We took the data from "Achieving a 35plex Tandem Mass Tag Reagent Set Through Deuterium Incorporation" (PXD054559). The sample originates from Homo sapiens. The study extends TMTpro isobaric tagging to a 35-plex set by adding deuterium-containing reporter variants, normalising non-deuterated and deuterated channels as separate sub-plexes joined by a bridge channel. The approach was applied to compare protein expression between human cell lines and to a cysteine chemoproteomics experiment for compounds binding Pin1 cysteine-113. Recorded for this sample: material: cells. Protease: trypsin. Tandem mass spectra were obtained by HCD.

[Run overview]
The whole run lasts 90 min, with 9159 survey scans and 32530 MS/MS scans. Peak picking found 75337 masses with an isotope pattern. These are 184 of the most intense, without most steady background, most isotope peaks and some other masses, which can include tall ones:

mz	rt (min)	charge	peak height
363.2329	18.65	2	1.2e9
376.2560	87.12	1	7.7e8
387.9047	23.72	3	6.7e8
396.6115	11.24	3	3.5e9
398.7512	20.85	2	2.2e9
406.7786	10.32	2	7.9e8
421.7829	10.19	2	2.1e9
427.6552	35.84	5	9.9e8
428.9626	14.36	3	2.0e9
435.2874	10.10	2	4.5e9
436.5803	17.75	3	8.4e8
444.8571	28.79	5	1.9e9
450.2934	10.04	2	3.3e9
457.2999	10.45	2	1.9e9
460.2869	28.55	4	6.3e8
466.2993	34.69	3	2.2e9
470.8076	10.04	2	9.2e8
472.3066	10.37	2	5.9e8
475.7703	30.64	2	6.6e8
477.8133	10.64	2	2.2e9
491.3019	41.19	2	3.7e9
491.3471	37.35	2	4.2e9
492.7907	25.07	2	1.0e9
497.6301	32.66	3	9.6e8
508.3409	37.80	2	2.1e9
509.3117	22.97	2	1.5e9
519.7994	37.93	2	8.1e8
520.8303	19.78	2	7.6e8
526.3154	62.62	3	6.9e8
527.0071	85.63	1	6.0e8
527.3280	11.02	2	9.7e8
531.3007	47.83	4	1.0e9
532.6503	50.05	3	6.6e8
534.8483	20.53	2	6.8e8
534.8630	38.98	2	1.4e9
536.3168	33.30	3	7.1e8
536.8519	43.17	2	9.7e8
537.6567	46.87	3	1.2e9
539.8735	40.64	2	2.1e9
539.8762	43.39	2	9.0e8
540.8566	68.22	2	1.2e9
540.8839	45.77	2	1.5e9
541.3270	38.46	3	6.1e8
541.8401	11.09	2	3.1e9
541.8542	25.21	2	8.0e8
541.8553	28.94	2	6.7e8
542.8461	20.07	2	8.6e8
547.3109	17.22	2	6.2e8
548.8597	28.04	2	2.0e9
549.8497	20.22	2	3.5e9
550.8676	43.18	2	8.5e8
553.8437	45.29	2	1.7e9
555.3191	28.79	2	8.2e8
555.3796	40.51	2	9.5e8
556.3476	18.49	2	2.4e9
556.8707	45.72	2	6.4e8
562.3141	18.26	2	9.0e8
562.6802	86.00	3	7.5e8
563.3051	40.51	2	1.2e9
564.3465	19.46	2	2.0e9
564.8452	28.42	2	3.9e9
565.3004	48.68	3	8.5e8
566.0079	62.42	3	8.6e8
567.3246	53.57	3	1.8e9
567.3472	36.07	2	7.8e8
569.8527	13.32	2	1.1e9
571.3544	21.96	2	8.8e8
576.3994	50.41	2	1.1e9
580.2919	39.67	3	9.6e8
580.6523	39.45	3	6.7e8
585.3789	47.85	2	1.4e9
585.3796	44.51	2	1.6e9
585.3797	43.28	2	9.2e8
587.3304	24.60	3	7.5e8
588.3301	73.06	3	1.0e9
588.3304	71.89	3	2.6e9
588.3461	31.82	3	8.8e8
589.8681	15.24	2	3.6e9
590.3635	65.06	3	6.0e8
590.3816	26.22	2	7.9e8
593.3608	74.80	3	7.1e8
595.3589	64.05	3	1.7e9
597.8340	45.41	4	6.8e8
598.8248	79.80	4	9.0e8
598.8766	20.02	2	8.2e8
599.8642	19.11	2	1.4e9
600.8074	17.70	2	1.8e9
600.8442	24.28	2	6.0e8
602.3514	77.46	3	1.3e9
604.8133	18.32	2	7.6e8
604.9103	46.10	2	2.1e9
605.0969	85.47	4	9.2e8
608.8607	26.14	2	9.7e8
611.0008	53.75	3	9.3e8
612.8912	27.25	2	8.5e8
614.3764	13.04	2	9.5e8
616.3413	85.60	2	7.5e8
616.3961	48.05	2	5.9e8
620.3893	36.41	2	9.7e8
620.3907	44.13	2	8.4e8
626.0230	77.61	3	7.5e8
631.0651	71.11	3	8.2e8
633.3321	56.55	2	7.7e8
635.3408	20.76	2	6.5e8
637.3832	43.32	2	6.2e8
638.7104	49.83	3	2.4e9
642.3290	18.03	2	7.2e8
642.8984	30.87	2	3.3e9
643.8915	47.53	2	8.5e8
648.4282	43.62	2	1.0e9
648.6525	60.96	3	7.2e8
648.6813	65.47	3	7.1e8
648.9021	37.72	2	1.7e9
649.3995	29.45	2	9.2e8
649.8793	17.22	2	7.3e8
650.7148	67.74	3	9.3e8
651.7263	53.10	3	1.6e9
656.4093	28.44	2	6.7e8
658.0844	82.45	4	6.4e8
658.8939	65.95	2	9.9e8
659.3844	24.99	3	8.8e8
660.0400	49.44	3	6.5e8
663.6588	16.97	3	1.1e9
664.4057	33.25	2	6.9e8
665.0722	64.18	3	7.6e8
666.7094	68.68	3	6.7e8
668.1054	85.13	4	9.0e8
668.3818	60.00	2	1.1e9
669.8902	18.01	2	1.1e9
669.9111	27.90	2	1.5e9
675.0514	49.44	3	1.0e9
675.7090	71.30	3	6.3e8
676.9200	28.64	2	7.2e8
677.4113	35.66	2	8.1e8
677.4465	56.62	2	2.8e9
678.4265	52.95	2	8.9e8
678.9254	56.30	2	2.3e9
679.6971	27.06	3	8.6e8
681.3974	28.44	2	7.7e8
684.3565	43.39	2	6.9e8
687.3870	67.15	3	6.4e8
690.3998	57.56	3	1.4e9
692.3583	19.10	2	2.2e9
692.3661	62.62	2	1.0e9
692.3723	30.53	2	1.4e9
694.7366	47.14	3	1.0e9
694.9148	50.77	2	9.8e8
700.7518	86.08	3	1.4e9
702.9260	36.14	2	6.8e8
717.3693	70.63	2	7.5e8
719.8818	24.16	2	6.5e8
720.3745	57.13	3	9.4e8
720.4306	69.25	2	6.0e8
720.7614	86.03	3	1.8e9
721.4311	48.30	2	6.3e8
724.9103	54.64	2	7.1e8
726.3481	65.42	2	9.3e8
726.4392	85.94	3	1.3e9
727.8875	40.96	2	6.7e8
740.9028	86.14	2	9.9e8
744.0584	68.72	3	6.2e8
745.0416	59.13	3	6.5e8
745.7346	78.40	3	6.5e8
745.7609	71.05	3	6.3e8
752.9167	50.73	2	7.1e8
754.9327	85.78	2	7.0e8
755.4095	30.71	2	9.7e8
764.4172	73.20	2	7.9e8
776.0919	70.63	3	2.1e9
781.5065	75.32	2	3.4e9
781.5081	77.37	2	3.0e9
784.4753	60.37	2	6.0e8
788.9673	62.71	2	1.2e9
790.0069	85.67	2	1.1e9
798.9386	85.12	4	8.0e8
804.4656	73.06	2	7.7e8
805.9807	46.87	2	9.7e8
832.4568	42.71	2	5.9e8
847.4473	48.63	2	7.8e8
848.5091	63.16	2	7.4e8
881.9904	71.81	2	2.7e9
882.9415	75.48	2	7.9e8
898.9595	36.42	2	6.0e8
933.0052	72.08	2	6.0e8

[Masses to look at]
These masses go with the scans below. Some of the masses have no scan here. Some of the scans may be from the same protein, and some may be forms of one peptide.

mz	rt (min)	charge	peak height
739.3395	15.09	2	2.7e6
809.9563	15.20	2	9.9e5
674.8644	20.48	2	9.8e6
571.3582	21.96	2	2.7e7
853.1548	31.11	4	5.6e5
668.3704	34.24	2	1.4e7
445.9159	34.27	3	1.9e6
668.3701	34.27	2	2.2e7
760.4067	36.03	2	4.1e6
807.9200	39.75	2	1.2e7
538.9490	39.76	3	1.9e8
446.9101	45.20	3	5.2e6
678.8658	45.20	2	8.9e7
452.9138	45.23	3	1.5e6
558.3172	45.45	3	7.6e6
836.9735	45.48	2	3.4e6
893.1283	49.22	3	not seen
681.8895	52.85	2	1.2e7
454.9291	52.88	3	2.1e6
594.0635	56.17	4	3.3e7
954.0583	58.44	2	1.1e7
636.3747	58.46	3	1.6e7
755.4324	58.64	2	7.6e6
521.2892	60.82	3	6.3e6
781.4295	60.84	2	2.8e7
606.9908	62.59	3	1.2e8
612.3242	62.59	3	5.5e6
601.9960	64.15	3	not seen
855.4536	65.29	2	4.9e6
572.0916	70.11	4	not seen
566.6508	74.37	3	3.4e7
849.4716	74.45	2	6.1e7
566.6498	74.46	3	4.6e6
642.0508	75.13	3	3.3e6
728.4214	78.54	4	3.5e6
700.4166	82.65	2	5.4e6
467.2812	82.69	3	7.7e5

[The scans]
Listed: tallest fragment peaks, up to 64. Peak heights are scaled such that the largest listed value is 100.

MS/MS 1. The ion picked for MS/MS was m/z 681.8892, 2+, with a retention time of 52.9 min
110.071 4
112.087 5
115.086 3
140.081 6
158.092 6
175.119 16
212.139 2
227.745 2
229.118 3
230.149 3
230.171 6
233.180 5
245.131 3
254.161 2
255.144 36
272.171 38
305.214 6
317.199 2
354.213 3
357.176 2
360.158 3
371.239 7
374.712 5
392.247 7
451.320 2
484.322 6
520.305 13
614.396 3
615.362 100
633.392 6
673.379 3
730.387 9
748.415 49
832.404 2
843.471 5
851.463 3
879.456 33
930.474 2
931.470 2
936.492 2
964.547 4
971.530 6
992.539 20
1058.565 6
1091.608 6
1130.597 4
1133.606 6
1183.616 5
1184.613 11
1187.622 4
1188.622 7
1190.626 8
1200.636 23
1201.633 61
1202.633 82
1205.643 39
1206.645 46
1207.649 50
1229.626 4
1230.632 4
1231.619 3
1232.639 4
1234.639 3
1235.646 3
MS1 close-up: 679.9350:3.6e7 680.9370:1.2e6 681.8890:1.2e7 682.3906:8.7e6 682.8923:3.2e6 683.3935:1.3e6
What each peak is:
- 112.087: imm(R-17)
- 158.092: y1-17
- 175.119: y1
- 229.118: ID internal
- 245.131: ML internal
- 254.161: y2-18
- 255.144: y2-17
- 272.171: y2
- 305.214: whole tag
- 354.213: y3-17
- 357.176: QID internal
- 360.158: IDM internal
- 371.239: y3
- 392.247: b1
- 484.322: y4
- 520.305: b2
- 615.362: y5
- 633.392: b3
- 673.379: prec-17^2+
- 730.387: y6
- 748.415: b4
- 843.471: y7
- 851.463: a5
- 879.456: b5
- 964.547: a6
- 971.530: y8
- 992.539: b6
- 1091.608: b7
Proposed sequence: [+304.2071]-SQIDMLVPR
Assignment confidence: confident, 99%
Protein: Mitofusin-2 (MFN2, O95140)

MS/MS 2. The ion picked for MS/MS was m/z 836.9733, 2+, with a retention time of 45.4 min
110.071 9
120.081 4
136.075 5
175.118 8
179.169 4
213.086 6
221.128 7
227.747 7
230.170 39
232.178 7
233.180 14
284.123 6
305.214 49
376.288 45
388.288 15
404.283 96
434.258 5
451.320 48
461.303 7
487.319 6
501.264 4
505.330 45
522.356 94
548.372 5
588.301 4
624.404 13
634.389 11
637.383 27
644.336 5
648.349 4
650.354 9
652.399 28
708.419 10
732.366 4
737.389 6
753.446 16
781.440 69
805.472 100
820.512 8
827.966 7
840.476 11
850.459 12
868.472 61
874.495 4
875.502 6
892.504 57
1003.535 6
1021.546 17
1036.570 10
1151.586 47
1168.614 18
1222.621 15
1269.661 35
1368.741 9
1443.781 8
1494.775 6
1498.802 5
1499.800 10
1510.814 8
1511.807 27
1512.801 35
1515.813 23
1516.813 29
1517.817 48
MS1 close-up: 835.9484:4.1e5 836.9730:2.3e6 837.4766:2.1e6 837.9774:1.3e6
What each peak is:
- 120.081: imm(F)
- 284.123: PAD internal
- 305.214: whole tag
- 376.288: a1
- 404.283: b1
- 451.320: y1
- 487.319: b2-18
- 505.330: b2
- 522.356: y2
- 624.404: a3
- 634.389: b3-18
- 637.383: y3
- 652.399: b3
- 708.419: y4
- 753.446: a4
- 781.440: b4
- 805.472: y5
- 827.966: prec-18^2+
- 840.476: a5
- 850.459: b5-18
- 868.472: b5
- 874.495: y6-18
- 892.504: y6
- 1003.535: y7-18
- 1021.546: y7
- 1036.570: b7
- 1151.586: b8
- 1168.614: y8
- 1222.621: b9
- 1269.661: y9
Proposed sequence: [+304.2071]-VTFESPADAK[+304.2071]
Assignment confidence: confident, 99%
Protein: RNA-binding motif protein, X chromosome (RBMX, P38159) (or a close relative)

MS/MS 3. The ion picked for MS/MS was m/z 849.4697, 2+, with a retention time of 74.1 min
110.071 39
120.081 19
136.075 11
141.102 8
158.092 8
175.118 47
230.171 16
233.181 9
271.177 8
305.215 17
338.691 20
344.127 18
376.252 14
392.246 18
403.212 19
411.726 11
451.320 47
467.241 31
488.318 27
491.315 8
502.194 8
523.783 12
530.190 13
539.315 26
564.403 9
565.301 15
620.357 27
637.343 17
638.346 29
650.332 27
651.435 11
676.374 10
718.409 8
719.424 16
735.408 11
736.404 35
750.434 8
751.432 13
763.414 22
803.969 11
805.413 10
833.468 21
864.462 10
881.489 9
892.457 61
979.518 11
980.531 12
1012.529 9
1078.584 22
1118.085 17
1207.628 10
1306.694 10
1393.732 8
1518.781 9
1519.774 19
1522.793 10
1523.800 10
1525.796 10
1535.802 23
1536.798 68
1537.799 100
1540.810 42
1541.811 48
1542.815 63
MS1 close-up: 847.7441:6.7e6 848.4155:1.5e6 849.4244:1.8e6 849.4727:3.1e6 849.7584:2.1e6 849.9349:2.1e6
What each peak is:
- 120.081: imm(F)
- 158.092: y1-17
- 175.118: y1
- 271.177: y2-17
- 305.215: whole tag
- 392.246: b1
- 488.318: y4
- 491.315: b2
- 620.357: b3
- 718.409: y6
- 719.424: b4
- 833.468: b5
- 979.518: y8
- 980.531: b6
- 1078.584: y9
- 1207.628: y10
- 1306.694: y11
Proposed sequence: [+304.2071]-SVEVNFTESLLR
Assignment confidence: confident, 99%
Protein: Programmed cell death protein 10 (PDCD10, Q9BUL8)

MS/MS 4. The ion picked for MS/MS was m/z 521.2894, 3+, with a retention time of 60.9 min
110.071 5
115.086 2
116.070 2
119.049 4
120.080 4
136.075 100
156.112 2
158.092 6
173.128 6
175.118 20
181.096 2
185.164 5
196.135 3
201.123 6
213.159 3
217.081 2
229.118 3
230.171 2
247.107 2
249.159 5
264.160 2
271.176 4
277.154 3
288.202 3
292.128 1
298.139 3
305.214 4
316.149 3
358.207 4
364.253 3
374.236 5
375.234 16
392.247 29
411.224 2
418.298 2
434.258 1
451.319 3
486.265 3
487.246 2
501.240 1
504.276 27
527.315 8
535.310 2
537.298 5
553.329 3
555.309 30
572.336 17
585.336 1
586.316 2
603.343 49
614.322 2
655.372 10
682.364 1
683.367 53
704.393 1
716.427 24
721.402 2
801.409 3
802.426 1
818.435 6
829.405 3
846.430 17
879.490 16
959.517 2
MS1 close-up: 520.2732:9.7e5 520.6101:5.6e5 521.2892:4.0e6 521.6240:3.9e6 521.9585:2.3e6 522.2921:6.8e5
What each peak is:
- 136.075: imm(Y)
- 158.092: y1-17
- 173.128: SI-28 internal
- 175.118: y1
- 185.164: LV-28 internal
- 201.123: SI internal
- 213.159: LV internal
- 217.081: ES internal
- 229.118: VE internal
- 249.159: YL-28 internal
- 271.176: y2-17
- 277.154: YL internal
- 288.202: y2
- 292.128: YQ internal
- 298.139: VES-18 internal
- 305.214: whole tag
- 316.149: VES internal
- 358.207: y3-17
- 364.253: a1
- 375.234: y3
- 392.247: b1
- 486.265: y4-18
- 487.246: y4-17
- 504.276: y4
- 527.315: a2
- 537.298: b2-18
- 555.309: b2
- 585.336: y5-18
- 586.316: y5-17
- 603.343: y5
- 655.372: a3
- 683.367: b3
- 716.427: y6
- 818.435: a4
- 829.405: b4-17
- 846.430: b4
- 879.490: y7
- 959.517: b5
Proposed sequence: [+304.2071]-SYQYLVESIR
Assignment confidence: confident, 99%
Protein: 2-methoxy-6-polyprenyl-1,4-benzoquinol methylase, mitochondrial (COQ5, Q5HYK3)

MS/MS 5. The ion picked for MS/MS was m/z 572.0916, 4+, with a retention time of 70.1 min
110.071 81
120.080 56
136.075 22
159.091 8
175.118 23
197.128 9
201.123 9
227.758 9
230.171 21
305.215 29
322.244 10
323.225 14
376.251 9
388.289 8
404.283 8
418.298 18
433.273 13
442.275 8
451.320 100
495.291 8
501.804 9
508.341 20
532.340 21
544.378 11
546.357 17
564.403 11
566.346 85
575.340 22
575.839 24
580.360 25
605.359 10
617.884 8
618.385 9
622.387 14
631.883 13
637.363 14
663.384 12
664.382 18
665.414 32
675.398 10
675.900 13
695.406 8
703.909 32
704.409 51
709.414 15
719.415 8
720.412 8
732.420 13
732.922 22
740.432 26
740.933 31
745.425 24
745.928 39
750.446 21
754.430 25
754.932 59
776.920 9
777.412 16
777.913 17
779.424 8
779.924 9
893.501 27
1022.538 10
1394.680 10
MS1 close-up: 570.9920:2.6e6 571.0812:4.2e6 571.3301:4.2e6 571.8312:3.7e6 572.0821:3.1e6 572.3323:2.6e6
What each peak is:
- 120.080: imm(F)
- 136.075: imm(Y)
- 305.215: whole tag
- 451.320: y1
- 501.804: b6^2+
- 566.346: y2
- 575.340: b7^2+
- 575.839: b7^2+ isotope
- 631.883: b8^2+
- 665.414: y3
- 675.398: b9^2+
- 675.900: b9^2+ isotope
- 703.909: b10^2+
- 704.409: b10^2+ isotope
- 745.425: b11-18^2+
- 745.928: b11-18^2+ isotope
- 754.430: b11^2+
Proposed sequence: [+304.2071]-YAPRPIFISGTIVDK[+304.2071]
Assignment confidence: confident, 98%
Protein: Methionine synthase (MTR, Q99707)

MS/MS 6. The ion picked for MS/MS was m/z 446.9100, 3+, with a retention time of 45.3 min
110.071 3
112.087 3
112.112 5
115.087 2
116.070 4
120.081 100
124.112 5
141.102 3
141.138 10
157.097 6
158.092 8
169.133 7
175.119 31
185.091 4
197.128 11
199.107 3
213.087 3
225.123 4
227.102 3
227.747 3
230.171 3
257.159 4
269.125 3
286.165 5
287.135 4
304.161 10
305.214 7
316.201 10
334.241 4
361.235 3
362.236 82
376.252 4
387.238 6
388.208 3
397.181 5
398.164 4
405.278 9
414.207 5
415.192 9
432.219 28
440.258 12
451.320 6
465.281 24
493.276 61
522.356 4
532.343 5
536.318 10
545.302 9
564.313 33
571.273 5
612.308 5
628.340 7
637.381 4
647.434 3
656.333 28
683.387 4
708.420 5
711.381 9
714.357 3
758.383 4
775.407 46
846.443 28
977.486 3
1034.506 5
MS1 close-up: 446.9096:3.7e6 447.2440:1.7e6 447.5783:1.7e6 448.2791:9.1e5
What each peak is:
- 112.087: imm(R-17)
- 120.081: imm(F)
- 158.092: y1-17
- 169.133: T[-18.0106]L-28 internal
- 175.119: y1
- 197.128: T[-18.0106]L internal
- 287.135: y2-17
- 304.161: y2
- 305.214: whole tag
- 334.241: a1
- 362.236: b1
- 388.208: y6^2+
- 414.207: y3-18
- 415.192: y3-17
- 432.219: y3
- 465.281: a2
- 493.276: b2
- 536.318: a3
- 545.302: y4
- 564.313: b3
- 628.340: y5
- 683.387: a4
- 711.381: b4
- 758.383: y6-17
- 775.407: y6
- 846.443: y7
- 977.486: y8
Proposed sequence: [+304.2071]-GMAFT[-18.0106]LQER
Assignment confidence: probable, 90%
Protein: NAD-dependent malic enzyme, mitochondrial (ME2, P23368)

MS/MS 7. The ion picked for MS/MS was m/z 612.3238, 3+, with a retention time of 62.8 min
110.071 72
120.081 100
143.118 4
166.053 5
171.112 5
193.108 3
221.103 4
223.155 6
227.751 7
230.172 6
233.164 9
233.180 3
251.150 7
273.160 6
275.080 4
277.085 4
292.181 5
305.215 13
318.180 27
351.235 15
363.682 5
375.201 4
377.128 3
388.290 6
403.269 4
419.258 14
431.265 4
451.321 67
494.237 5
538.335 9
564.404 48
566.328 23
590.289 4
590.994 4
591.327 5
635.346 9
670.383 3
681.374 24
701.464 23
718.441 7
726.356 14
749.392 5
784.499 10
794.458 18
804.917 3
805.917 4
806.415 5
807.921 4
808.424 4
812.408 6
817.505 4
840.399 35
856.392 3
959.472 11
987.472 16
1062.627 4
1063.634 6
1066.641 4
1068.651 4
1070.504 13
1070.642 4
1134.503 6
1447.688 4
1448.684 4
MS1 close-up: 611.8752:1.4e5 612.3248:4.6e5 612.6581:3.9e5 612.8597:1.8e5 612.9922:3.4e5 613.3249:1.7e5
What each peak is:
- 110.071: imm(H)
- 120.081: imm(F)
- 223.155: HL-28 internal
- 251.150: HL internal
- 275.080: C[+57.0215]N internal
- 305.215: whole tag
- 351.235: y3^2+
- 419.258: b2
- 451.321: y1
- 538.335: a3
- 564.404: y2
- 566.328: b3
- 590.994: prec-64^3+
- 591.327: prec-64^3+ isotope
- 701.464: y3
- 726.356: b4
- 784.499: y4-64
- 812.408: a5
- 840.399: b5
- 959.472: a6
- 987.472: b6
- 1070.504: b7-64
- 1134.503: b7
Proposed sequence: [+304.2071]-GGFC[+57.0215]NFM[+15.9949]HLK[+304.2071]
Assignment confidence: confident, 99%
Protein: Splicing factor U2AF 35 kDa subunit (U2AF1, Q01081)

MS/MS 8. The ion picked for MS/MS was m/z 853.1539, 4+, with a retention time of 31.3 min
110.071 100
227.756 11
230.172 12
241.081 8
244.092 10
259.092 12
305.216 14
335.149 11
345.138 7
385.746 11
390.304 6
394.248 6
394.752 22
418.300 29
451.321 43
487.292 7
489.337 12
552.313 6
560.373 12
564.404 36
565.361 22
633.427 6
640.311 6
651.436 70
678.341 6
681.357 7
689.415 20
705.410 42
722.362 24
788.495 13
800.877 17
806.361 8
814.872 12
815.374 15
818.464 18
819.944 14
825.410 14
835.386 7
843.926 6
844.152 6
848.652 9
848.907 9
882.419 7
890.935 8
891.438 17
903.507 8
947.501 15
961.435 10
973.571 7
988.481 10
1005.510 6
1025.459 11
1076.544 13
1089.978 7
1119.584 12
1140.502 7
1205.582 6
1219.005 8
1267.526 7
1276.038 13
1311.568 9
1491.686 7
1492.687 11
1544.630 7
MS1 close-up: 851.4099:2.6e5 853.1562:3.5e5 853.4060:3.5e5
What each peak is:
- 110.071: imm(H)
- 241.081: EE-18 internal
- 244.092: EN internal
- 259.092: EE internal
- 305.216: whole tag
- 385.746: y4-18^2+
- 390.304: a1
- 394.752: y4^2+
- 418.300: b1
- 451.321: y1
- 487.292: y7^2+
- 489.337: b2
- 560.373: b3
- 564.404: y2
- 633.427: y3-18
- 651.436: y3
- 689.415: b4
- 788.495: y4
- 806.361: b12-17^2+
- 814.872: b12^2+
- 815.374: b12^2+ isotope
- 818.464: b5
- 848.652: prec-17^4+
- 848.907: prec-17^4+ isotope
- 882.419: y13-17^2+
- 890.935: y13^2+
- 891.438: y13^2+ isotope
- 947.501: b6
- 973.571: y7
- 1076.544: b7
- 1205.582: b8
- 1491.686: b11
- 1492.687: b11 isotope
Proposed sequence: [+304.2071]-IAAEEEEENDGHYQEEEEGGAHSLK[+304.2071] as its M+1 isotope
Assignment confidence: possible, 50%
Runners-up: [+304.2071]-IAAEEEEENDGHYQ[+0.9840]EEEEGGAHSLK[+304.2071] - unlikely, 30%; [+304.2071]-IAAEEEEEN[+0.9840]DGHYQEEEEGGAHSLK[+304.2071] - unlikely, 5%
Protein: Autophagy-related protein 2 homolog B (ATG2B, Q96BY7)

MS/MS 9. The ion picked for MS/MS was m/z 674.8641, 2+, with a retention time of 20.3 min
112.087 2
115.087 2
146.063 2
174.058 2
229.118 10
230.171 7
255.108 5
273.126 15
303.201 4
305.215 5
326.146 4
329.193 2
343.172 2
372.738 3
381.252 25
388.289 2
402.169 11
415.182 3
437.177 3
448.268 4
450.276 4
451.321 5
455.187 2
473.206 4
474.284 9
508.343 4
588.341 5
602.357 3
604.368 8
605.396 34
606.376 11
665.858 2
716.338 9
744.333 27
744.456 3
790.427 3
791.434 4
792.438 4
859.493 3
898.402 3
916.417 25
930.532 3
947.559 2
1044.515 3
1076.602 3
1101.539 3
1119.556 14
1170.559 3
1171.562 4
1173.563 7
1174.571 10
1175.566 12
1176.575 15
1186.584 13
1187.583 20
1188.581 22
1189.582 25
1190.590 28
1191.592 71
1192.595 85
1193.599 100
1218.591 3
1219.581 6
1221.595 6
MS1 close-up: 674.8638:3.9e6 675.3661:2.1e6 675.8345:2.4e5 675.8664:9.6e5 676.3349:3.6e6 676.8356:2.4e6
What each peak is:
- 112.087: imm(R-17)
- 146.063: a1
- 174.058: b1
- 273.126: b2
- 305.215: whole tag
- 343.172: ADR internal
- 372.738: y4-17^2+
- 381.252: y4^2+
- 402.169: b3
- 415.182: VEAD internal
- 451.321: y1
- 473.206: b4
- 474.284: y6^2+
- 508.343: y2
- 588.341: y8^2+
- 605.396: y3
- 665.858: prec-18^2+
- 716.338: a6
- 744.333: b6
- 859.493: y5-17
- 898.402: b8
- 930.532: y6-17
- 947.559: y6
- 1076.602: y7
Proposed sequence: [+42.0106]-MVEADRPGK[+304.2071]
Assignment confidence: confident, 99%
Protein: RNA-binding motif protein, X chromosome (RBMX, P38159) (or a close relative)

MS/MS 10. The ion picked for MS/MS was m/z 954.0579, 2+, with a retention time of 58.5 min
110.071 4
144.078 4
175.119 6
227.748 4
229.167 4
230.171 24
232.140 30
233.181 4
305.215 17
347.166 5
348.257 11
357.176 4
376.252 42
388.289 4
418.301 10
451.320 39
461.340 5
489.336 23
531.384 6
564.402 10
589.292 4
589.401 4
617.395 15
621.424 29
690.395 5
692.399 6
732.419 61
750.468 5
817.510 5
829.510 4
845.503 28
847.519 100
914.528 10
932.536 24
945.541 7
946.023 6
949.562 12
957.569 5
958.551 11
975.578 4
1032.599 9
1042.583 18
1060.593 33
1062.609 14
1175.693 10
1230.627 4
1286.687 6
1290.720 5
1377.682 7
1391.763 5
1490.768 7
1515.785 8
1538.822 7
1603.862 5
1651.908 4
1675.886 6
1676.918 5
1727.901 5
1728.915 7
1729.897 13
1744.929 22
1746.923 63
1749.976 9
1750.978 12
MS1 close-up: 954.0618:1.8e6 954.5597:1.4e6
What each peak is:
- 305.215: whole tag
- 348.257: a1
- 357.176: LQD internal
- 376.252: b1
- 451.320: y1
- 461.340: a2
- 489.336: b2
- 564.402: y2
- 589.401: a3
- 617.395: b3
- 621.424: y3
- 732.419: b4
- 750.468: y4
- 817.510: a5
- 829.510: y5-18
- 845.503: b5
- 847.519: y5
- 914.528: b6-18
- 932.536: b6
- 945.541: prec-17^2+
- 957.569: y6-18
- 958.551: y6-17
- 975.578: y6
- 1032.599: a7
- 1042.583: b7-18
- 1060.593: b7
- 1062.609: y7
- 1175.693: y8
- 1286.687: b9
- 1290.720: y9
Proposed sequence: [+304.2071]-ALQDLSQPEGLK[+304.2071]
Assignment confidence: confident, 99%
Protein: Methionine synthase (MTR, Q99707)

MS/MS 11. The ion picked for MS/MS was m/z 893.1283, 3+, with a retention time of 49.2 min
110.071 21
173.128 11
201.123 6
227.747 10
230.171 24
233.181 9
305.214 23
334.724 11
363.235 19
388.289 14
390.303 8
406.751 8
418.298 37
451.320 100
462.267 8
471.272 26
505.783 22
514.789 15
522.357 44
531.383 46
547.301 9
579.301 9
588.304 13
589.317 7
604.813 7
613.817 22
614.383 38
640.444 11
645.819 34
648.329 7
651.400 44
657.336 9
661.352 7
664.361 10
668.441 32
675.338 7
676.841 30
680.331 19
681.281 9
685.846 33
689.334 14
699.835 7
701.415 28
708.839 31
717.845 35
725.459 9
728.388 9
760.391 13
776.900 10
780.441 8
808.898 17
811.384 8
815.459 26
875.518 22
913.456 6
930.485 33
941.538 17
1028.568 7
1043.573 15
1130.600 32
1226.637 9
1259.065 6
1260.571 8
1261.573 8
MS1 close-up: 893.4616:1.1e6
What each peak is:
- 110.071: imm(H)
- 173.128: IS-28 internal
- 201.123: IS internal
- 305.214: whole tag
- 334.724: b3^2+
- 363.235: b4^2+
- 390.303: a1
- 406.751: b5^2+
- 418.298: b1
- 451.320: y1
- 462.267: b6-18^2+
- 471.272: b6^2+
- 505.783: b7-18^2+
- 514.789: b7^2+
- 531.383: b2
- 579.301: b8-18^2+
- 588.304: b8^2+
- 614.383: y2
- 640.444: a3
- 645.819: b9^2+
- 668.441: b3
- 680.331: b10-18^2+
- 689.334: b10^2+
- 701.415: y3
- 708.839: b11-18^2+
- 717.845: b11^2+
- 725.459: b4
- 808.898: b13-18^2+
- 815.459: y4
- 913.456: y5-17
- 930.485: y5
- 941.538: b6
- 1028.568: b7
- 1043.573: y6
- 1130.600: y7
- 1226.637: b9-64
Proposed sequence: [+304.2071]-IIHGSESM[+15.9949]DSGISLDNSYK[+304.2071]
Assignment confidence: confident, 99%
Protein: Caspase-3 (CASP3, P42574)

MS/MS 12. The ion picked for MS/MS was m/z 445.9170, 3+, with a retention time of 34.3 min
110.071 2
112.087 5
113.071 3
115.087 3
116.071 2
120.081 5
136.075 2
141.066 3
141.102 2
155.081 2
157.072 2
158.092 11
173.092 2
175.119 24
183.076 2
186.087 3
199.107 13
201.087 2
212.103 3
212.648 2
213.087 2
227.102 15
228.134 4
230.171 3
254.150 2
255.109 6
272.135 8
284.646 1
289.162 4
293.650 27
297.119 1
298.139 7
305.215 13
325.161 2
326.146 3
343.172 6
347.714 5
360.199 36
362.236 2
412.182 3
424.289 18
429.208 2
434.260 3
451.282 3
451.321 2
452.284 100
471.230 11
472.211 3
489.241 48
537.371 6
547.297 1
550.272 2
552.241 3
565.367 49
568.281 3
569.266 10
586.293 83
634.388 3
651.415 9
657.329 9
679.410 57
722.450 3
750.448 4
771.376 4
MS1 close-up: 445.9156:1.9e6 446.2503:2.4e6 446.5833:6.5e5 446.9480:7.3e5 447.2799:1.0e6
What each peak is:
- 112.087: imm(R-17)
- 120.081: imm(F)
- 158.092: y1-17
- 173.092: EA-28 internal
- 175.119: y1
- 183.076: EA-18 internal
- 186.087: AN internal
- 199.107: PE-28 internal
- 201.087: EA internal
- 227.102: PE internal
- 272.135: y2-17
- 284.646: y5-18^2+
- 289.162: y2
- 293.650: y5^2+
- 298.139: PEA internal
- 305.215: whole tag
- 343.172: y3-17
- 360.199: y3
- 412.182: PEAN internal
- 471.230: y4-18
- 472.211: y4-17
- 489.241: y4
- 568.281: y5-18
- 569.266: y5-17
- 586.293: y5
- 722.450: a5
- 750.448: b5
Proposed sequence: [+304.2071]-IAGGFPEANR
Assignment confidence: confident, 98%
Protein: Proprotein convertase subtilisin/kexin type 5 (PCSK5, Q92824)

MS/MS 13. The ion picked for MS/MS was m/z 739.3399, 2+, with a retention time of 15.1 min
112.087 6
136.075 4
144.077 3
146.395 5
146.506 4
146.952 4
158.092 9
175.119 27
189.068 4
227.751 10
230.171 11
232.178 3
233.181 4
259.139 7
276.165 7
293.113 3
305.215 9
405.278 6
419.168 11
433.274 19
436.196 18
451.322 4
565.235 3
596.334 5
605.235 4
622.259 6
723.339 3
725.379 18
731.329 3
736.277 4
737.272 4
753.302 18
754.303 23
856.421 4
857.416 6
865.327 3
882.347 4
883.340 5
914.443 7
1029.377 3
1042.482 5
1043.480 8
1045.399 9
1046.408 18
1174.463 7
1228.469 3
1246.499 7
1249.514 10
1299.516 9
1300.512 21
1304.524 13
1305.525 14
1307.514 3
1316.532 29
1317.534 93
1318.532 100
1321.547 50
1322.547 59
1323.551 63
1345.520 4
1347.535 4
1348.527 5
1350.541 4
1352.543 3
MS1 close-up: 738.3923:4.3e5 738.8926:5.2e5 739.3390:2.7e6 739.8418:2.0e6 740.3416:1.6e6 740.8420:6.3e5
What each peak is:
- 112.087: imm(R-17)
- 136.075: imm(Y)
- 158.092: y1-17
- 175.119: y1
- 259.139: y2-17
- 276.165: y2
- 305.215: whole tag
- 405.278: a1
- 419.168: y3-17
- 433.274: b1
- 436.196: y3
- 565.235: y4
- 596.334: b2
- 605.235: y5-17
- 622.259: y5
- 725.379: b3
- 736.277: y6-17
- 753.302: y6
- 856.421: b4
- 865.327: y7-17
- 882.347: y7
- 1042.482: b6
- 1045.399: y8
Proposed sequence: [+304.2071]-QYEMGEC[+57.0215]TR
Assignment confidence: confident, 99%
Protein: Splicing factor U2AF 35 kDa subunit (U2AF1, Q01081) (or a close relative)

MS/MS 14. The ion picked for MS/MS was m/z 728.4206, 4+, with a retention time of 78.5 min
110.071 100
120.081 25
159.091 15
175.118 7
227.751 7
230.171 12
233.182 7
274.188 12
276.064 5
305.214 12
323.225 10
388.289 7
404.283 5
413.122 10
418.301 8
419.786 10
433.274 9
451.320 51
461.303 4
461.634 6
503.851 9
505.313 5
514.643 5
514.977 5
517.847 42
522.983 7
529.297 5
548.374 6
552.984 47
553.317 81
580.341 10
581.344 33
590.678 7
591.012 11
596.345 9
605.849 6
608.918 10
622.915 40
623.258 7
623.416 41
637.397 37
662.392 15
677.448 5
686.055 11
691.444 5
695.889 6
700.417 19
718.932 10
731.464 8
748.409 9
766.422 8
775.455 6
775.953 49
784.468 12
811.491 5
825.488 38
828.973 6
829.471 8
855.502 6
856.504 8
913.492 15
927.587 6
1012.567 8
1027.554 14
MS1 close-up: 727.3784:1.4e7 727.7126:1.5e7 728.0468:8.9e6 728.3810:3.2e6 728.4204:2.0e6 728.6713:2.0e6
What each peak is:
- 110.071: imm(H)
- 120.081: imm(F)
- 159.091: imm(W)
- 276.064: C[+57.0215]D internal
- 305.214: whole tag
- 413.122: HC[+57.0215]D internal
- 419.786: b2^2+
- 451.320: y1
- 461.303: b7^3+
- 461.634: b7^3+ isotope
- 514.643: b8^3+
- 514.977: b8^3+ isotope
- 517.847: b4^2+
- 552.984: b9^3+
- 553.317: b9^3+ isotope
- 590.678: b10^3+
- 591.012: b10^3+ isotope
- 622.915: b6^2+
- 623.258: PLHC[+57.0215]D internal
- 623.416: b6^2+ isotope
- 637.397: y2
- 691.444: b7^2+
- 784.468: y3
- 828.973: b9^2+
- 829.471: b9^2+ isotope
- 855.502: y4
- 856.504: y4 isotope
- 1027.554: y6
Proposed sequence: [+304.2071]-TK[+304.2071]PVPLHC[+57.0215]DIIGDAFWK[+304.2071] as its M+1 isotope
Assignment confidence: confident, 99%
Protein: Probable tRNA(His) guanylyltransferase (THG1L, Q9NWX6)

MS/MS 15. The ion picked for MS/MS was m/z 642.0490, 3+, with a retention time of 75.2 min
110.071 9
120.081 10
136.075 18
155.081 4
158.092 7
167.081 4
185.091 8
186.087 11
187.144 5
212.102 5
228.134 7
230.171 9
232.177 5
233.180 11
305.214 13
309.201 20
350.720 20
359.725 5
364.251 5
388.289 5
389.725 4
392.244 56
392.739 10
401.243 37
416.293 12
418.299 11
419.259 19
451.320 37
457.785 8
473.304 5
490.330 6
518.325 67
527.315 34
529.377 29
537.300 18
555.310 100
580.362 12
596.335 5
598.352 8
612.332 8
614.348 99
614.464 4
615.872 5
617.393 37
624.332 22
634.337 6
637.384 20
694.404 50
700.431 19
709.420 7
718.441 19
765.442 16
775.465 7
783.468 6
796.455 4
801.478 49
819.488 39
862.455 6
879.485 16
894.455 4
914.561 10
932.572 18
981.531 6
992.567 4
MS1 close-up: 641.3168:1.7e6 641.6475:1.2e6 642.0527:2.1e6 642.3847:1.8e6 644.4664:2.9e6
What each peak is:
- 186.087: AGG internal
- 305.214: whole tag
- 419.259: b1
- 451.320: y1
- 490.330: a2
- 518.325: b2
- 580.362: y2
- 617.393: b3
- 637.384: y3
- 694.404: y4
- 700.431: b4-18
- 718.441: b4
- 765.442: y5
- 801.478: b5-18
- 819.488: b5
- 862.455: y6-17
- 879.485: y6
- 914.561: b6-18
- 932.572: b6
- 992.567: y7
Proposed sequence: [+304.2071]-NVVTTLLNAGGEK[+304.2071]
Assignment confidence: confident, 99%
Protein: BRCA2-interacting transcriptional repressor EMSY (EMSY, Q7Z589)

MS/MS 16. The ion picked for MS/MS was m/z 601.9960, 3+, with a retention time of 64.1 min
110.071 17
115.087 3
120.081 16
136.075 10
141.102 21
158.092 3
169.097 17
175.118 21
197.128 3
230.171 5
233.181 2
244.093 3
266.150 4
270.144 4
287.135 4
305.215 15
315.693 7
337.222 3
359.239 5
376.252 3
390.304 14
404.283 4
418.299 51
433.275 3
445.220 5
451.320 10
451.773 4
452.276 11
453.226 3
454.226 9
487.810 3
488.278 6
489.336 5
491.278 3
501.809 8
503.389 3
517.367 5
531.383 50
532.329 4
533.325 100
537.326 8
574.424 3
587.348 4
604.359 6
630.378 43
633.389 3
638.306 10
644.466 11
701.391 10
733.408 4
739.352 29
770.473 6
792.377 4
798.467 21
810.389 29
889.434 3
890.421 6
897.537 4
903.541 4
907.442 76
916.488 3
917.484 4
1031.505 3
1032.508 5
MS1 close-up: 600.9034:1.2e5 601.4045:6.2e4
What each peak is:
- 120.081: imm(F)
- 141.102: PA-28 internal
- 158.092: y1-17
- 169.097: PA internal
- 175.118: y1
- 197.128: VP internal
- 266.150: PPA internal
- 270.144: PAT internal
- 287.135: TGQ internal
- 305.215: whole tag
- 390.304: a1
- 418.299: b1
- 445.220: y8-18^2+
- 453.226: y3
- 454.226: y8^2+
- 533.325: b2
- 630.378: b3
- 638.306: y5
- 739.352: y6
- 770.473: a5
- 792.377: y7-18
- 798.467: b5
- 810.389: y7
- 889.434: y8-18
- 890.421: y8-17
- 897.537: b6
- 907.442: y8
Proposed sequence: [+304.2071]-IDPPAVPATGQFMR
Assignment confidence: confident, 99%
Protein: BRCA2-interacting transcriptional repressor EMSY (EMSY, Q7Z589)

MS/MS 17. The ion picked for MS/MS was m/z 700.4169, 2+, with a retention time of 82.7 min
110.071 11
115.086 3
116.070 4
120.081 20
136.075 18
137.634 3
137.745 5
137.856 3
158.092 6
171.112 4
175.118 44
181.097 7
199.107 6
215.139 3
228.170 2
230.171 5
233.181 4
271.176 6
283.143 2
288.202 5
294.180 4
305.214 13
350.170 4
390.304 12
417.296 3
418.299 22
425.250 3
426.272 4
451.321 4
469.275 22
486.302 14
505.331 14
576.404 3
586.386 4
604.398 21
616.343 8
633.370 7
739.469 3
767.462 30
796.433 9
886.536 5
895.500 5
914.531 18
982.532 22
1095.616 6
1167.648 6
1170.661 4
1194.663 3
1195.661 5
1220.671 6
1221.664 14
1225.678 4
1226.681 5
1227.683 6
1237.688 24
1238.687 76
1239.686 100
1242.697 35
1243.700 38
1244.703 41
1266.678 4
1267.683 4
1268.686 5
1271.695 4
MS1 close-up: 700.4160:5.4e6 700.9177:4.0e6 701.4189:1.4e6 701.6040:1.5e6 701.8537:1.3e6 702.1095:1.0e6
What each peak is:
- 120.081: imm(F)
- 136.075: imm(Y)
- 158.092: y1-17
- 175.118: y1
- 271.176: y2-17
- 288.202: y2
- 305.214: whole tag
- 350.170: SVY internal
- 390.304: a1
- 418.299: b1
- 469.275: y4-17
- 486.302: y4
- 505.331: b2
- 576.404: a3
- 586.386: b3-18
- 604.398: b3
- 616.343: y5-17
- 633.370: y5
- 739.469: a4
- 767.462: b4
- 796.433: y6
- 886.536: a5
- 895.500: y7
- 914.531: b5
- 982.532: y8
Proposed sequence: [+304.2071]-ISVYFPTLR
Assignment confidence: confident, 99%
Protein: RNA polymerase I-specific transcription initiation factor RRN3 (RRN3, Q9NYV6) (or a close relative)

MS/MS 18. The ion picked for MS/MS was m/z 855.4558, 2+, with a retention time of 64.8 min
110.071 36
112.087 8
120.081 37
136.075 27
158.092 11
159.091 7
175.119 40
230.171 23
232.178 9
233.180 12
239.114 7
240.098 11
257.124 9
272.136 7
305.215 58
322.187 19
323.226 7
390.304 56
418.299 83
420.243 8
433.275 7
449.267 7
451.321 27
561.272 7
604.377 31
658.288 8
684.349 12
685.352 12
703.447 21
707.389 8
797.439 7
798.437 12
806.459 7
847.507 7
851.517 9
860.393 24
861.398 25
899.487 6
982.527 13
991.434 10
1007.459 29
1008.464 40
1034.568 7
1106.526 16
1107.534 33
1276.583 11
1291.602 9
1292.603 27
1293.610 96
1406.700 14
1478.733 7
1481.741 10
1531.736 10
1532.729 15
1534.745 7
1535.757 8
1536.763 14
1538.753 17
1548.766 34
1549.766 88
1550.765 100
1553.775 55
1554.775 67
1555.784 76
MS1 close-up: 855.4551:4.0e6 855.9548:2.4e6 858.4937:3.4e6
What each peak is:
- 112.087: imm(R-17)
- 120.081: imm(F)
- 158.092: y1-17
- 159.091: imm(W)
- 175.119: y1
- 272.136: y2-17
- 305.215: whole tag
- 390.304: a1
- 418.299: b1
- 561.272: y5
- 604.377: b2
- 658.288: y6-17
- 703.447: b3
- 860.393: y9
- 861.398: y9 isotope
- 1007.459: y10
- 1106.526: y11
- 1292.603: y12
Proposed sequence: [+304.2071]-IWVFGGANQSGNR
Assignment confidence: confident, 99%
Protein: Rab9 effector protein with kelch motifs (RABEPK, Q7Z6M1)

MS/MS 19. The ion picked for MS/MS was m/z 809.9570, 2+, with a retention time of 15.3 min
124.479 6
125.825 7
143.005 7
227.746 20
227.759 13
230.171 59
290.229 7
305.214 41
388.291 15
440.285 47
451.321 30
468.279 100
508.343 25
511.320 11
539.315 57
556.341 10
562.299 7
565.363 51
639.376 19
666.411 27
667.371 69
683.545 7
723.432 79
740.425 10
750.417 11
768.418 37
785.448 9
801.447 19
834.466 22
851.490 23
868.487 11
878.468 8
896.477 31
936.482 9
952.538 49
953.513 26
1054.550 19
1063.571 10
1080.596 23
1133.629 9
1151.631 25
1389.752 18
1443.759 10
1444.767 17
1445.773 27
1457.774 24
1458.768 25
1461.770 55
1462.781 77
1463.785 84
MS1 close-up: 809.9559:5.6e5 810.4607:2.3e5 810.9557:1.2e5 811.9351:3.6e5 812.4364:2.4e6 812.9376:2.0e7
What each peak is:
- 305.214: whole tag
- 440.285: a1
- 451.321: y1
- 468.279: b1
- 508.343: y2
- 511.320: a2
- 539.315: b2
- 565.363: y3
- 639.376: a3
- 666.411: y4
- 667.371: b3
- 723.432: y5
- 740.425: a4
- 750.417: b4-18
- 768.418: b4
- 801.447: prec-17^2+
- 834.466: y6-17
- 851.490: y6
- 868.487: a5
- 878.468: b5-18
- 896.477: b5
- 936.482: b6-17
- 952.538: y7
- 1054.550: b7
- 1063.571: y8-17
- 1080.596: y8
- 1133.629: y9-18
- 1151.631: y9
Proposed sequence: [+304.2071]-YAQTQGTGGK[+304.2071]
Assignment confidence: confident, 99%
Protein: Methionine synthase (MTR, Q99707)

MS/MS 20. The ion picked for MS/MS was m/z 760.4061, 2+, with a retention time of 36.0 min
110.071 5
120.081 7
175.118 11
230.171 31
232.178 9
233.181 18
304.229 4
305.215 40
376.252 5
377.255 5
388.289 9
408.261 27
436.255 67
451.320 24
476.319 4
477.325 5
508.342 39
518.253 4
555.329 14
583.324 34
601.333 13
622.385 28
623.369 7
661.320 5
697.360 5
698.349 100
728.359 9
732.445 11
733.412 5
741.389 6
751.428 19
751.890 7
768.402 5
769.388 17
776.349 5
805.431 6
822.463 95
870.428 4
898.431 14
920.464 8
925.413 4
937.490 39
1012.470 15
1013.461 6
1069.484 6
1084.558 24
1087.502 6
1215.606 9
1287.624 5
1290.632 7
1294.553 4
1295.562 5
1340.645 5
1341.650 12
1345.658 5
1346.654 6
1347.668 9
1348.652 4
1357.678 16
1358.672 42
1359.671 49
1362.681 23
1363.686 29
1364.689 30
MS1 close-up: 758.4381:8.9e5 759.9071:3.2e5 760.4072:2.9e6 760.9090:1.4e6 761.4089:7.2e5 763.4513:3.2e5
What each peak is:
- 120.081: imm(F)
- 305.215: whole tag
- 408.261: a1
- 436.255: b1
- 451.320: y1
- 508.342: y2
- 555.329: a2
- 583.324: b2
- 622.385: y3
- 698.349: b3
- 733.412: y4-18
- 741.389: a4
- 751.428: y4
- 751.890: prec-17^2+
- 769.388: b4
- 805.431: y5-17
- 822.463: y5
- 898.431: b5
- 920.464: y6-17
- 937.490: y6
- 1012.470: b6
- 1084.558: y7
Proposed sequence: [+304.2071]-MFN[+0.9840]AENGK[+304.2071]
Assignment confidence: confident, 99%
Protein: Transaldolase (TALDO1, P37837)

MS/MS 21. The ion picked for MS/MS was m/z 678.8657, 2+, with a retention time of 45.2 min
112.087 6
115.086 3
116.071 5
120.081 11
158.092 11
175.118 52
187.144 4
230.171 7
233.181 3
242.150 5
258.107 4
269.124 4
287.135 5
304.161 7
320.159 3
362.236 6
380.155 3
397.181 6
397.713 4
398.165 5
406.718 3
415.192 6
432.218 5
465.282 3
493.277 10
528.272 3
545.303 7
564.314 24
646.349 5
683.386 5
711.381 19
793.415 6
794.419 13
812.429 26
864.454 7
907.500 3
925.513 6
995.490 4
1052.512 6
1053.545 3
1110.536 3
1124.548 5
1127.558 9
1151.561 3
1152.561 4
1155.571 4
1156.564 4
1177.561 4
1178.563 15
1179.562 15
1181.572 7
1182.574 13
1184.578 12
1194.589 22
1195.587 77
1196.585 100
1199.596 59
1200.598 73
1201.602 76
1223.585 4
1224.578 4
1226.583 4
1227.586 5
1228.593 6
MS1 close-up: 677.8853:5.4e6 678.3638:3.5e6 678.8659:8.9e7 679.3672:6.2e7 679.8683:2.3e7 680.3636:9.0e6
Compared with scan 6, this peptide measures about 18.01 Da heavier. Recurring here: scan 6's b1, b2, b3, b4, y1, y2, y3 and y4. Shifted by that mass: scan 6's y5 to 646.349, y6 to 793.415, y7 to 864.454, y8 to 995.490.
What each peak is:
- 112.087: imm(R-17)
- 120.081: imm(F)
- 158.092: y1-17
- 175.118: y1
- 287.135: y2-17
- 304.161: y2
- 320.159: AFT internal
- 362.236: b1
- 415.192: y3-17
- 432.218: y3
- 465.282: a2
- 493.277: b2
- 528.272: y4-17
- 545.303: y4
- 564.314: b3
- 646.349: y5
- 683.386: a4
- 711.381: b4
- 793.415: y6
- 794.419: b5-18
- 812.429: b5
- 864.454: y7
- 907.500: b6-18
- 925.513: b6
- 995.490: y8
Proposed sequence: [+304.2071]-GMAFTLQER
Assignment confidence: confident, 99%
Protein: NAD-dependent malic enzyme, mitochondrial (ME2, P23368)

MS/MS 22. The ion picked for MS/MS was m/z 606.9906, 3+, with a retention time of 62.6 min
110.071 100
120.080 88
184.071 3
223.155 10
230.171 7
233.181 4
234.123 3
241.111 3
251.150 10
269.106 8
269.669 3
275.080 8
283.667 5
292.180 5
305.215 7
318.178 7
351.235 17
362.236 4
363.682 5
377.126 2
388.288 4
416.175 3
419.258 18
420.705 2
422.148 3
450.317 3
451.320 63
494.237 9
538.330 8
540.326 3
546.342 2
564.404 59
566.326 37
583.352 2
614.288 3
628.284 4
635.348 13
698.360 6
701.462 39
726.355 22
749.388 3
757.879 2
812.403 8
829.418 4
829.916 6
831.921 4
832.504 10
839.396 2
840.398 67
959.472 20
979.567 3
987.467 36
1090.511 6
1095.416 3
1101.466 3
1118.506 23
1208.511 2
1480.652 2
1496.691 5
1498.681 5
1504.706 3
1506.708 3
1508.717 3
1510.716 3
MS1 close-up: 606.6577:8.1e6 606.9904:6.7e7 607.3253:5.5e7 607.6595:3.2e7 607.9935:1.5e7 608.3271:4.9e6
Relative to scan 7, this peptide measures about 16.00 Da lighter. Recurring here: that scan's b3, b4, b5, b6, y1, y2, y3 and y3^2+. Shifted by that mass: scan 7's b7 to 1118.506.
What each peak is:
- 110.071: imm(H)
- 120.080: imm(F)
- 223.155: HL-28 internal
- 241.111: MH-28 internal
- 251.150: HL internal
- 269.106: MH internal
- 275.080: C[+57.0215]N internal
- 305.215: whole tag
- 351.235: y3^2+
- 362.236: b1
- 416.175: FMH internal
- 419.258: b2
- 422.148: FC[+57.0215]N internal
- 451.320: y1
- 538.330: a3
- 564.404: y2
- 566.326: b3
- 628.284: b8^2+
- 698.360: a4
- 701.462: y3
- 726.355: b4
- 812.403: a5
- 832.504: y4
- 840.398: b5
- 959.472: a6
- 979.567: y5
- 987.467: b6
- 1090.511: a7
- 1118.506: b7
Proposed sequence: [+304.2071]-GGFC[+57.0215]NFMHLK[+304.2071]
Assignment confidence: confident, 99%
Protein: Splicing factor U2AF 35 kDa subunit (U2AF1, Q01081)

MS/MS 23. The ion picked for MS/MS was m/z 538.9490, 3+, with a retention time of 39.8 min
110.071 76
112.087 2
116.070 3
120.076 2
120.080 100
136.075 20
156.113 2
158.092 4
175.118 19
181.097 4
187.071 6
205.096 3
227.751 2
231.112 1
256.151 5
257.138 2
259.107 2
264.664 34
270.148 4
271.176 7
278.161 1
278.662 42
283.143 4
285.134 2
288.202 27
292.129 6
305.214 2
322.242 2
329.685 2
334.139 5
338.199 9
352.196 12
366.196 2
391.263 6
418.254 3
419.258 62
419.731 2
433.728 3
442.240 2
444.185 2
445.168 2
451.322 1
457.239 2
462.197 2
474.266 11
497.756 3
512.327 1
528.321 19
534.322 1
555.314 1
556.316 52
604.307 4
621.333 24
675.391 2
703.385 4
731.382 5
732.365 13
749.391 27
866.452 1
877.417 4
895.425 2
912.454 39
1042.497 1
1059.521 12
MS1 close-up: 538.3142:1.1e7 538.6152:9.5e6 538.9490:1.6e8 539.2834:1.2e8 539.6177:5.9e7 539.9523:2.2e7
What each peak is:
- 110.071: imm(H)
- 112.087: imm(R-17)
- 120.080: imm(F)
- 136.075: imm(Y)
- 158.092: y1-17
- 175.118: y1
- 187.071: GE internal
- 205.096: FG internal
- 257.138: HF-28 internal
- 270.148: b2-17^2+
- 271.176: y2-17
- 278.662: b2^2+
- 285.134: HF internal
- 288.202: y2
- 292.129: YQ internal
- 305.214: whole tag
- 334.139: FGE internal
- 352.196: b3^2+
- 366.196: y6-18^2+
- 391.263: a1
- 419.258: b1
- 433.728: b4^2+
- 457.239: y4-17
- 462.197: QFGE internal
- 474.266: y4
- 497.756: b5^2+
- 528.321: a2
- 556.316: b2
- 604.307: y5-17
- 621.333: y5
- 675.391: a3
- 703.385: b3
- 731.382: y6-18
- 732.365: y6-17
- 749.391: y6
- 866.452: b4
- 895.425: y7-17
- 912.454: y7
- 1042.497: y8-17
- 1059.521: y8
Proposed sequence: [+304.2071]-NHFYQFGEIR
Assignment confidence: confident, 99%
Protein: Pre-mRNA-splicing factor RBM22 (RBM22, Q9NW64)

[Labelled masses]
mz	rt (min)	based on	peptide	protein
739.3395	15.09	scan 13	[+304.2071]-QYEMGEC[+57.0215]TR	U2AF1 (or a close relative)
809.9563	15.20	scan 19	[+304.2071]-YAQTQGTGGK[+304.2071]	MTR
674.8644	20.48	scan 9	[+42.0106]-MVEADRPGK[+304.2071]	RBMX (or a close relative)
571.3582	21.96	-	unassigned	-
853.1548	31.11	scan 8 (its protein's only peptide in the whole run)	[+304.2071]-IAAEEEEENDGHYQEEEEGGAHSLK[+304.2071] as its M+1 isotope (modification uncertain)	ATG2B (rests on one peptide)
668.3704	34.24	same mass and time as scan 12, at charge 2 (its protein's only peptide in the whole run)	[+304.2071]-IAGGFPEANR	PCSK5 (rests on one peptide)
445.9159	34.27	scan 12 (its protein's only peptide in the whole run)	[+304.2071]-IAGGFPEANR	PCSK5 (rests on one peptide)
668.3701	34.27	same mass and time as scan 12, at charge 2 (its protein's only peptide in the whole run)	[+304.2071]-IAGGFPEANR	PCSK5 (rests on one peptide)
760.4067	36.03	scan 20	[+304.2071]-MFN[+0.9840]AENGK[+304.2071]	TALDO1
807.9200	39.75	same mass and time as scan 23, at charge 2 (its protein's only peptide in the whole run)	[+304.2071]-NHFYQFGEIR	RBM22 (rests on one peptide)
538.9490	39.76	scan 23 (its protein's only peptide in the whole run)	[+304.2071]-NHFYQFGEIR	RBM22 (rests on one peptide)
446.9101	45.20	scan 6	[+304.2071]-GMAFT[-18.0106]LQER	ME2
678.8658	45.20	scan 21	[+304.2071]-GMAFTLQER	ME2
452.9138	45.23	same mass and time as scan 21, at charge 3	[+304.2071]-GMAFTLQER	ME2
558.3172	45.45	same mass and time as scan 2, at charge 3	[+304.2071]-VTFESPADAK[+304.2071]	RBMX (or a close relative)
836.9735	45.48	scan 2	[+304.2071]-VTFESPADAK[+304.2071]	RBMX (or a close relative)
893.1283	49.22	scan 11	[+304.2071]-IIHGSESM[+15.9949]DSGISLDNSYK[+304.2071]	CASP3
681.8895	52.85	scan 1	[+304.2071]-SQIDMLVPR	MFN2
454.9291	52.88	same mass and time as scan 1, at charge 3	[+304.2071]-SQIDMLVPR	MFN2
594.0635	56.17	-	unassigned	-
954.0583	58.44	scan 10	[+304.2071]-ALQDLSQPEGLK[+304.2071]	MTR
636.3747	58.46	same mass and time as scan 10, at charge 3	[+304.2071]-ALQDLSQPEGLK[+304.2071]	MTR
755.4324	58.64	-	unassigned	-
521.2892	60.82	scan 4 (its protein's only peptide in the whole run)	[+304.2071]-SYQYLVESIR	COQ5 (rests on one peptide)
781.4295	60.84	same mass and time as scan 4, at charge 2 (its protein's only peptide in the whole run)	[+304.2071]-SYQYLVESIR	COQ5 (rests on one peptide)
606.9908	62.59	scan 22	[+304.2071]-GGFC[+57.0215]NFMHLK[+304.2071]	U2AF1
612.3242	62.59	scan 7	[+304.2071]-GGFC[+57.0215]NFM[+15.9949]HLK[+304.2071]	U2AF1
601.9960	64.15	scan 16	[+304.2071]-IDPPAVPATGQFMR	EMSY
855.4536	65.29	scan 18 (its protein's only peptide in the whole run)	[+304.2071]-IWVFGGANQSGNR	RABEPK (rests on one peptide)
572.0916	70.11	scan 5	[+304.2071]-YAPRPIFISGTIVDK[+304.2071]	MTR
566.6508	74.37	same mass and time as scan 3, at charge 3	[+304.2071]-SVEVNFTESLLR	PDCD10
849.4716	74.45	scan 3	[+304.2071]-SVEVNFTESLLR	PDCD10
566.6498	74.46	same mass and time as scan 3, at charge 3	[+304.2071]-SVEVNFTESLLR	PDCD10
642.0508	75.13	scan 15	[+304.2071]-NVVTTLLNAGGEK[+304.2071]	EMSY
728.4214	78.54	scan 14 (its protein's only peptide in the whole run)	[+304.2071]-TK[+304.2071]PVPLHC[+57.0215]DIIGDAFWK[+304.2071] as its M+1 isotope	THG1L (rests on one peptide)
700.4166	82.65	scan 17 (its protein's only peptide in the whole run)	[+304.2071]-ISVYFPTLR	RRN3 (or a close relative) (rests on one peptide)
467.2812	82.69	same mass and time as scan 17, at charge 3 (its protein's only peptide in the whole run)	[+304.2071]-ISVYFPTLR	RRN3 (or a close relative) (rests on one peptide)

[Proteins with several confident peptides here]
- Scans 2 and 9: 2 peptides of RNA-binding motif protein, X chromosome (RBMX, P38159). These scans cover residues 1-9 and 54-63 of its 391 residues. Each could also come from a close relative.
- Scans 5, 10 and 19: 3 peptides of Methionine synthase (MTR, Q99707). These scans cover residues 4-15, 217-231 and 649-658 of its 1265 residues.
- Scans 7, 13 and 22: 2 peptides of Splicing factor U2AF 35 kDa subunit (U2AF1, Q01081). These scans cover residues 157-175 of its 240 residues. 1 of the peptides could also come from a close relative.
- Scans 15 and 16: 2 peptides of BRCA2-interacting transcriptional repressor EMSY (EMSY, Q7Z589). These scans cover residues 598-610 and 1226-1239 of its 1322 residues.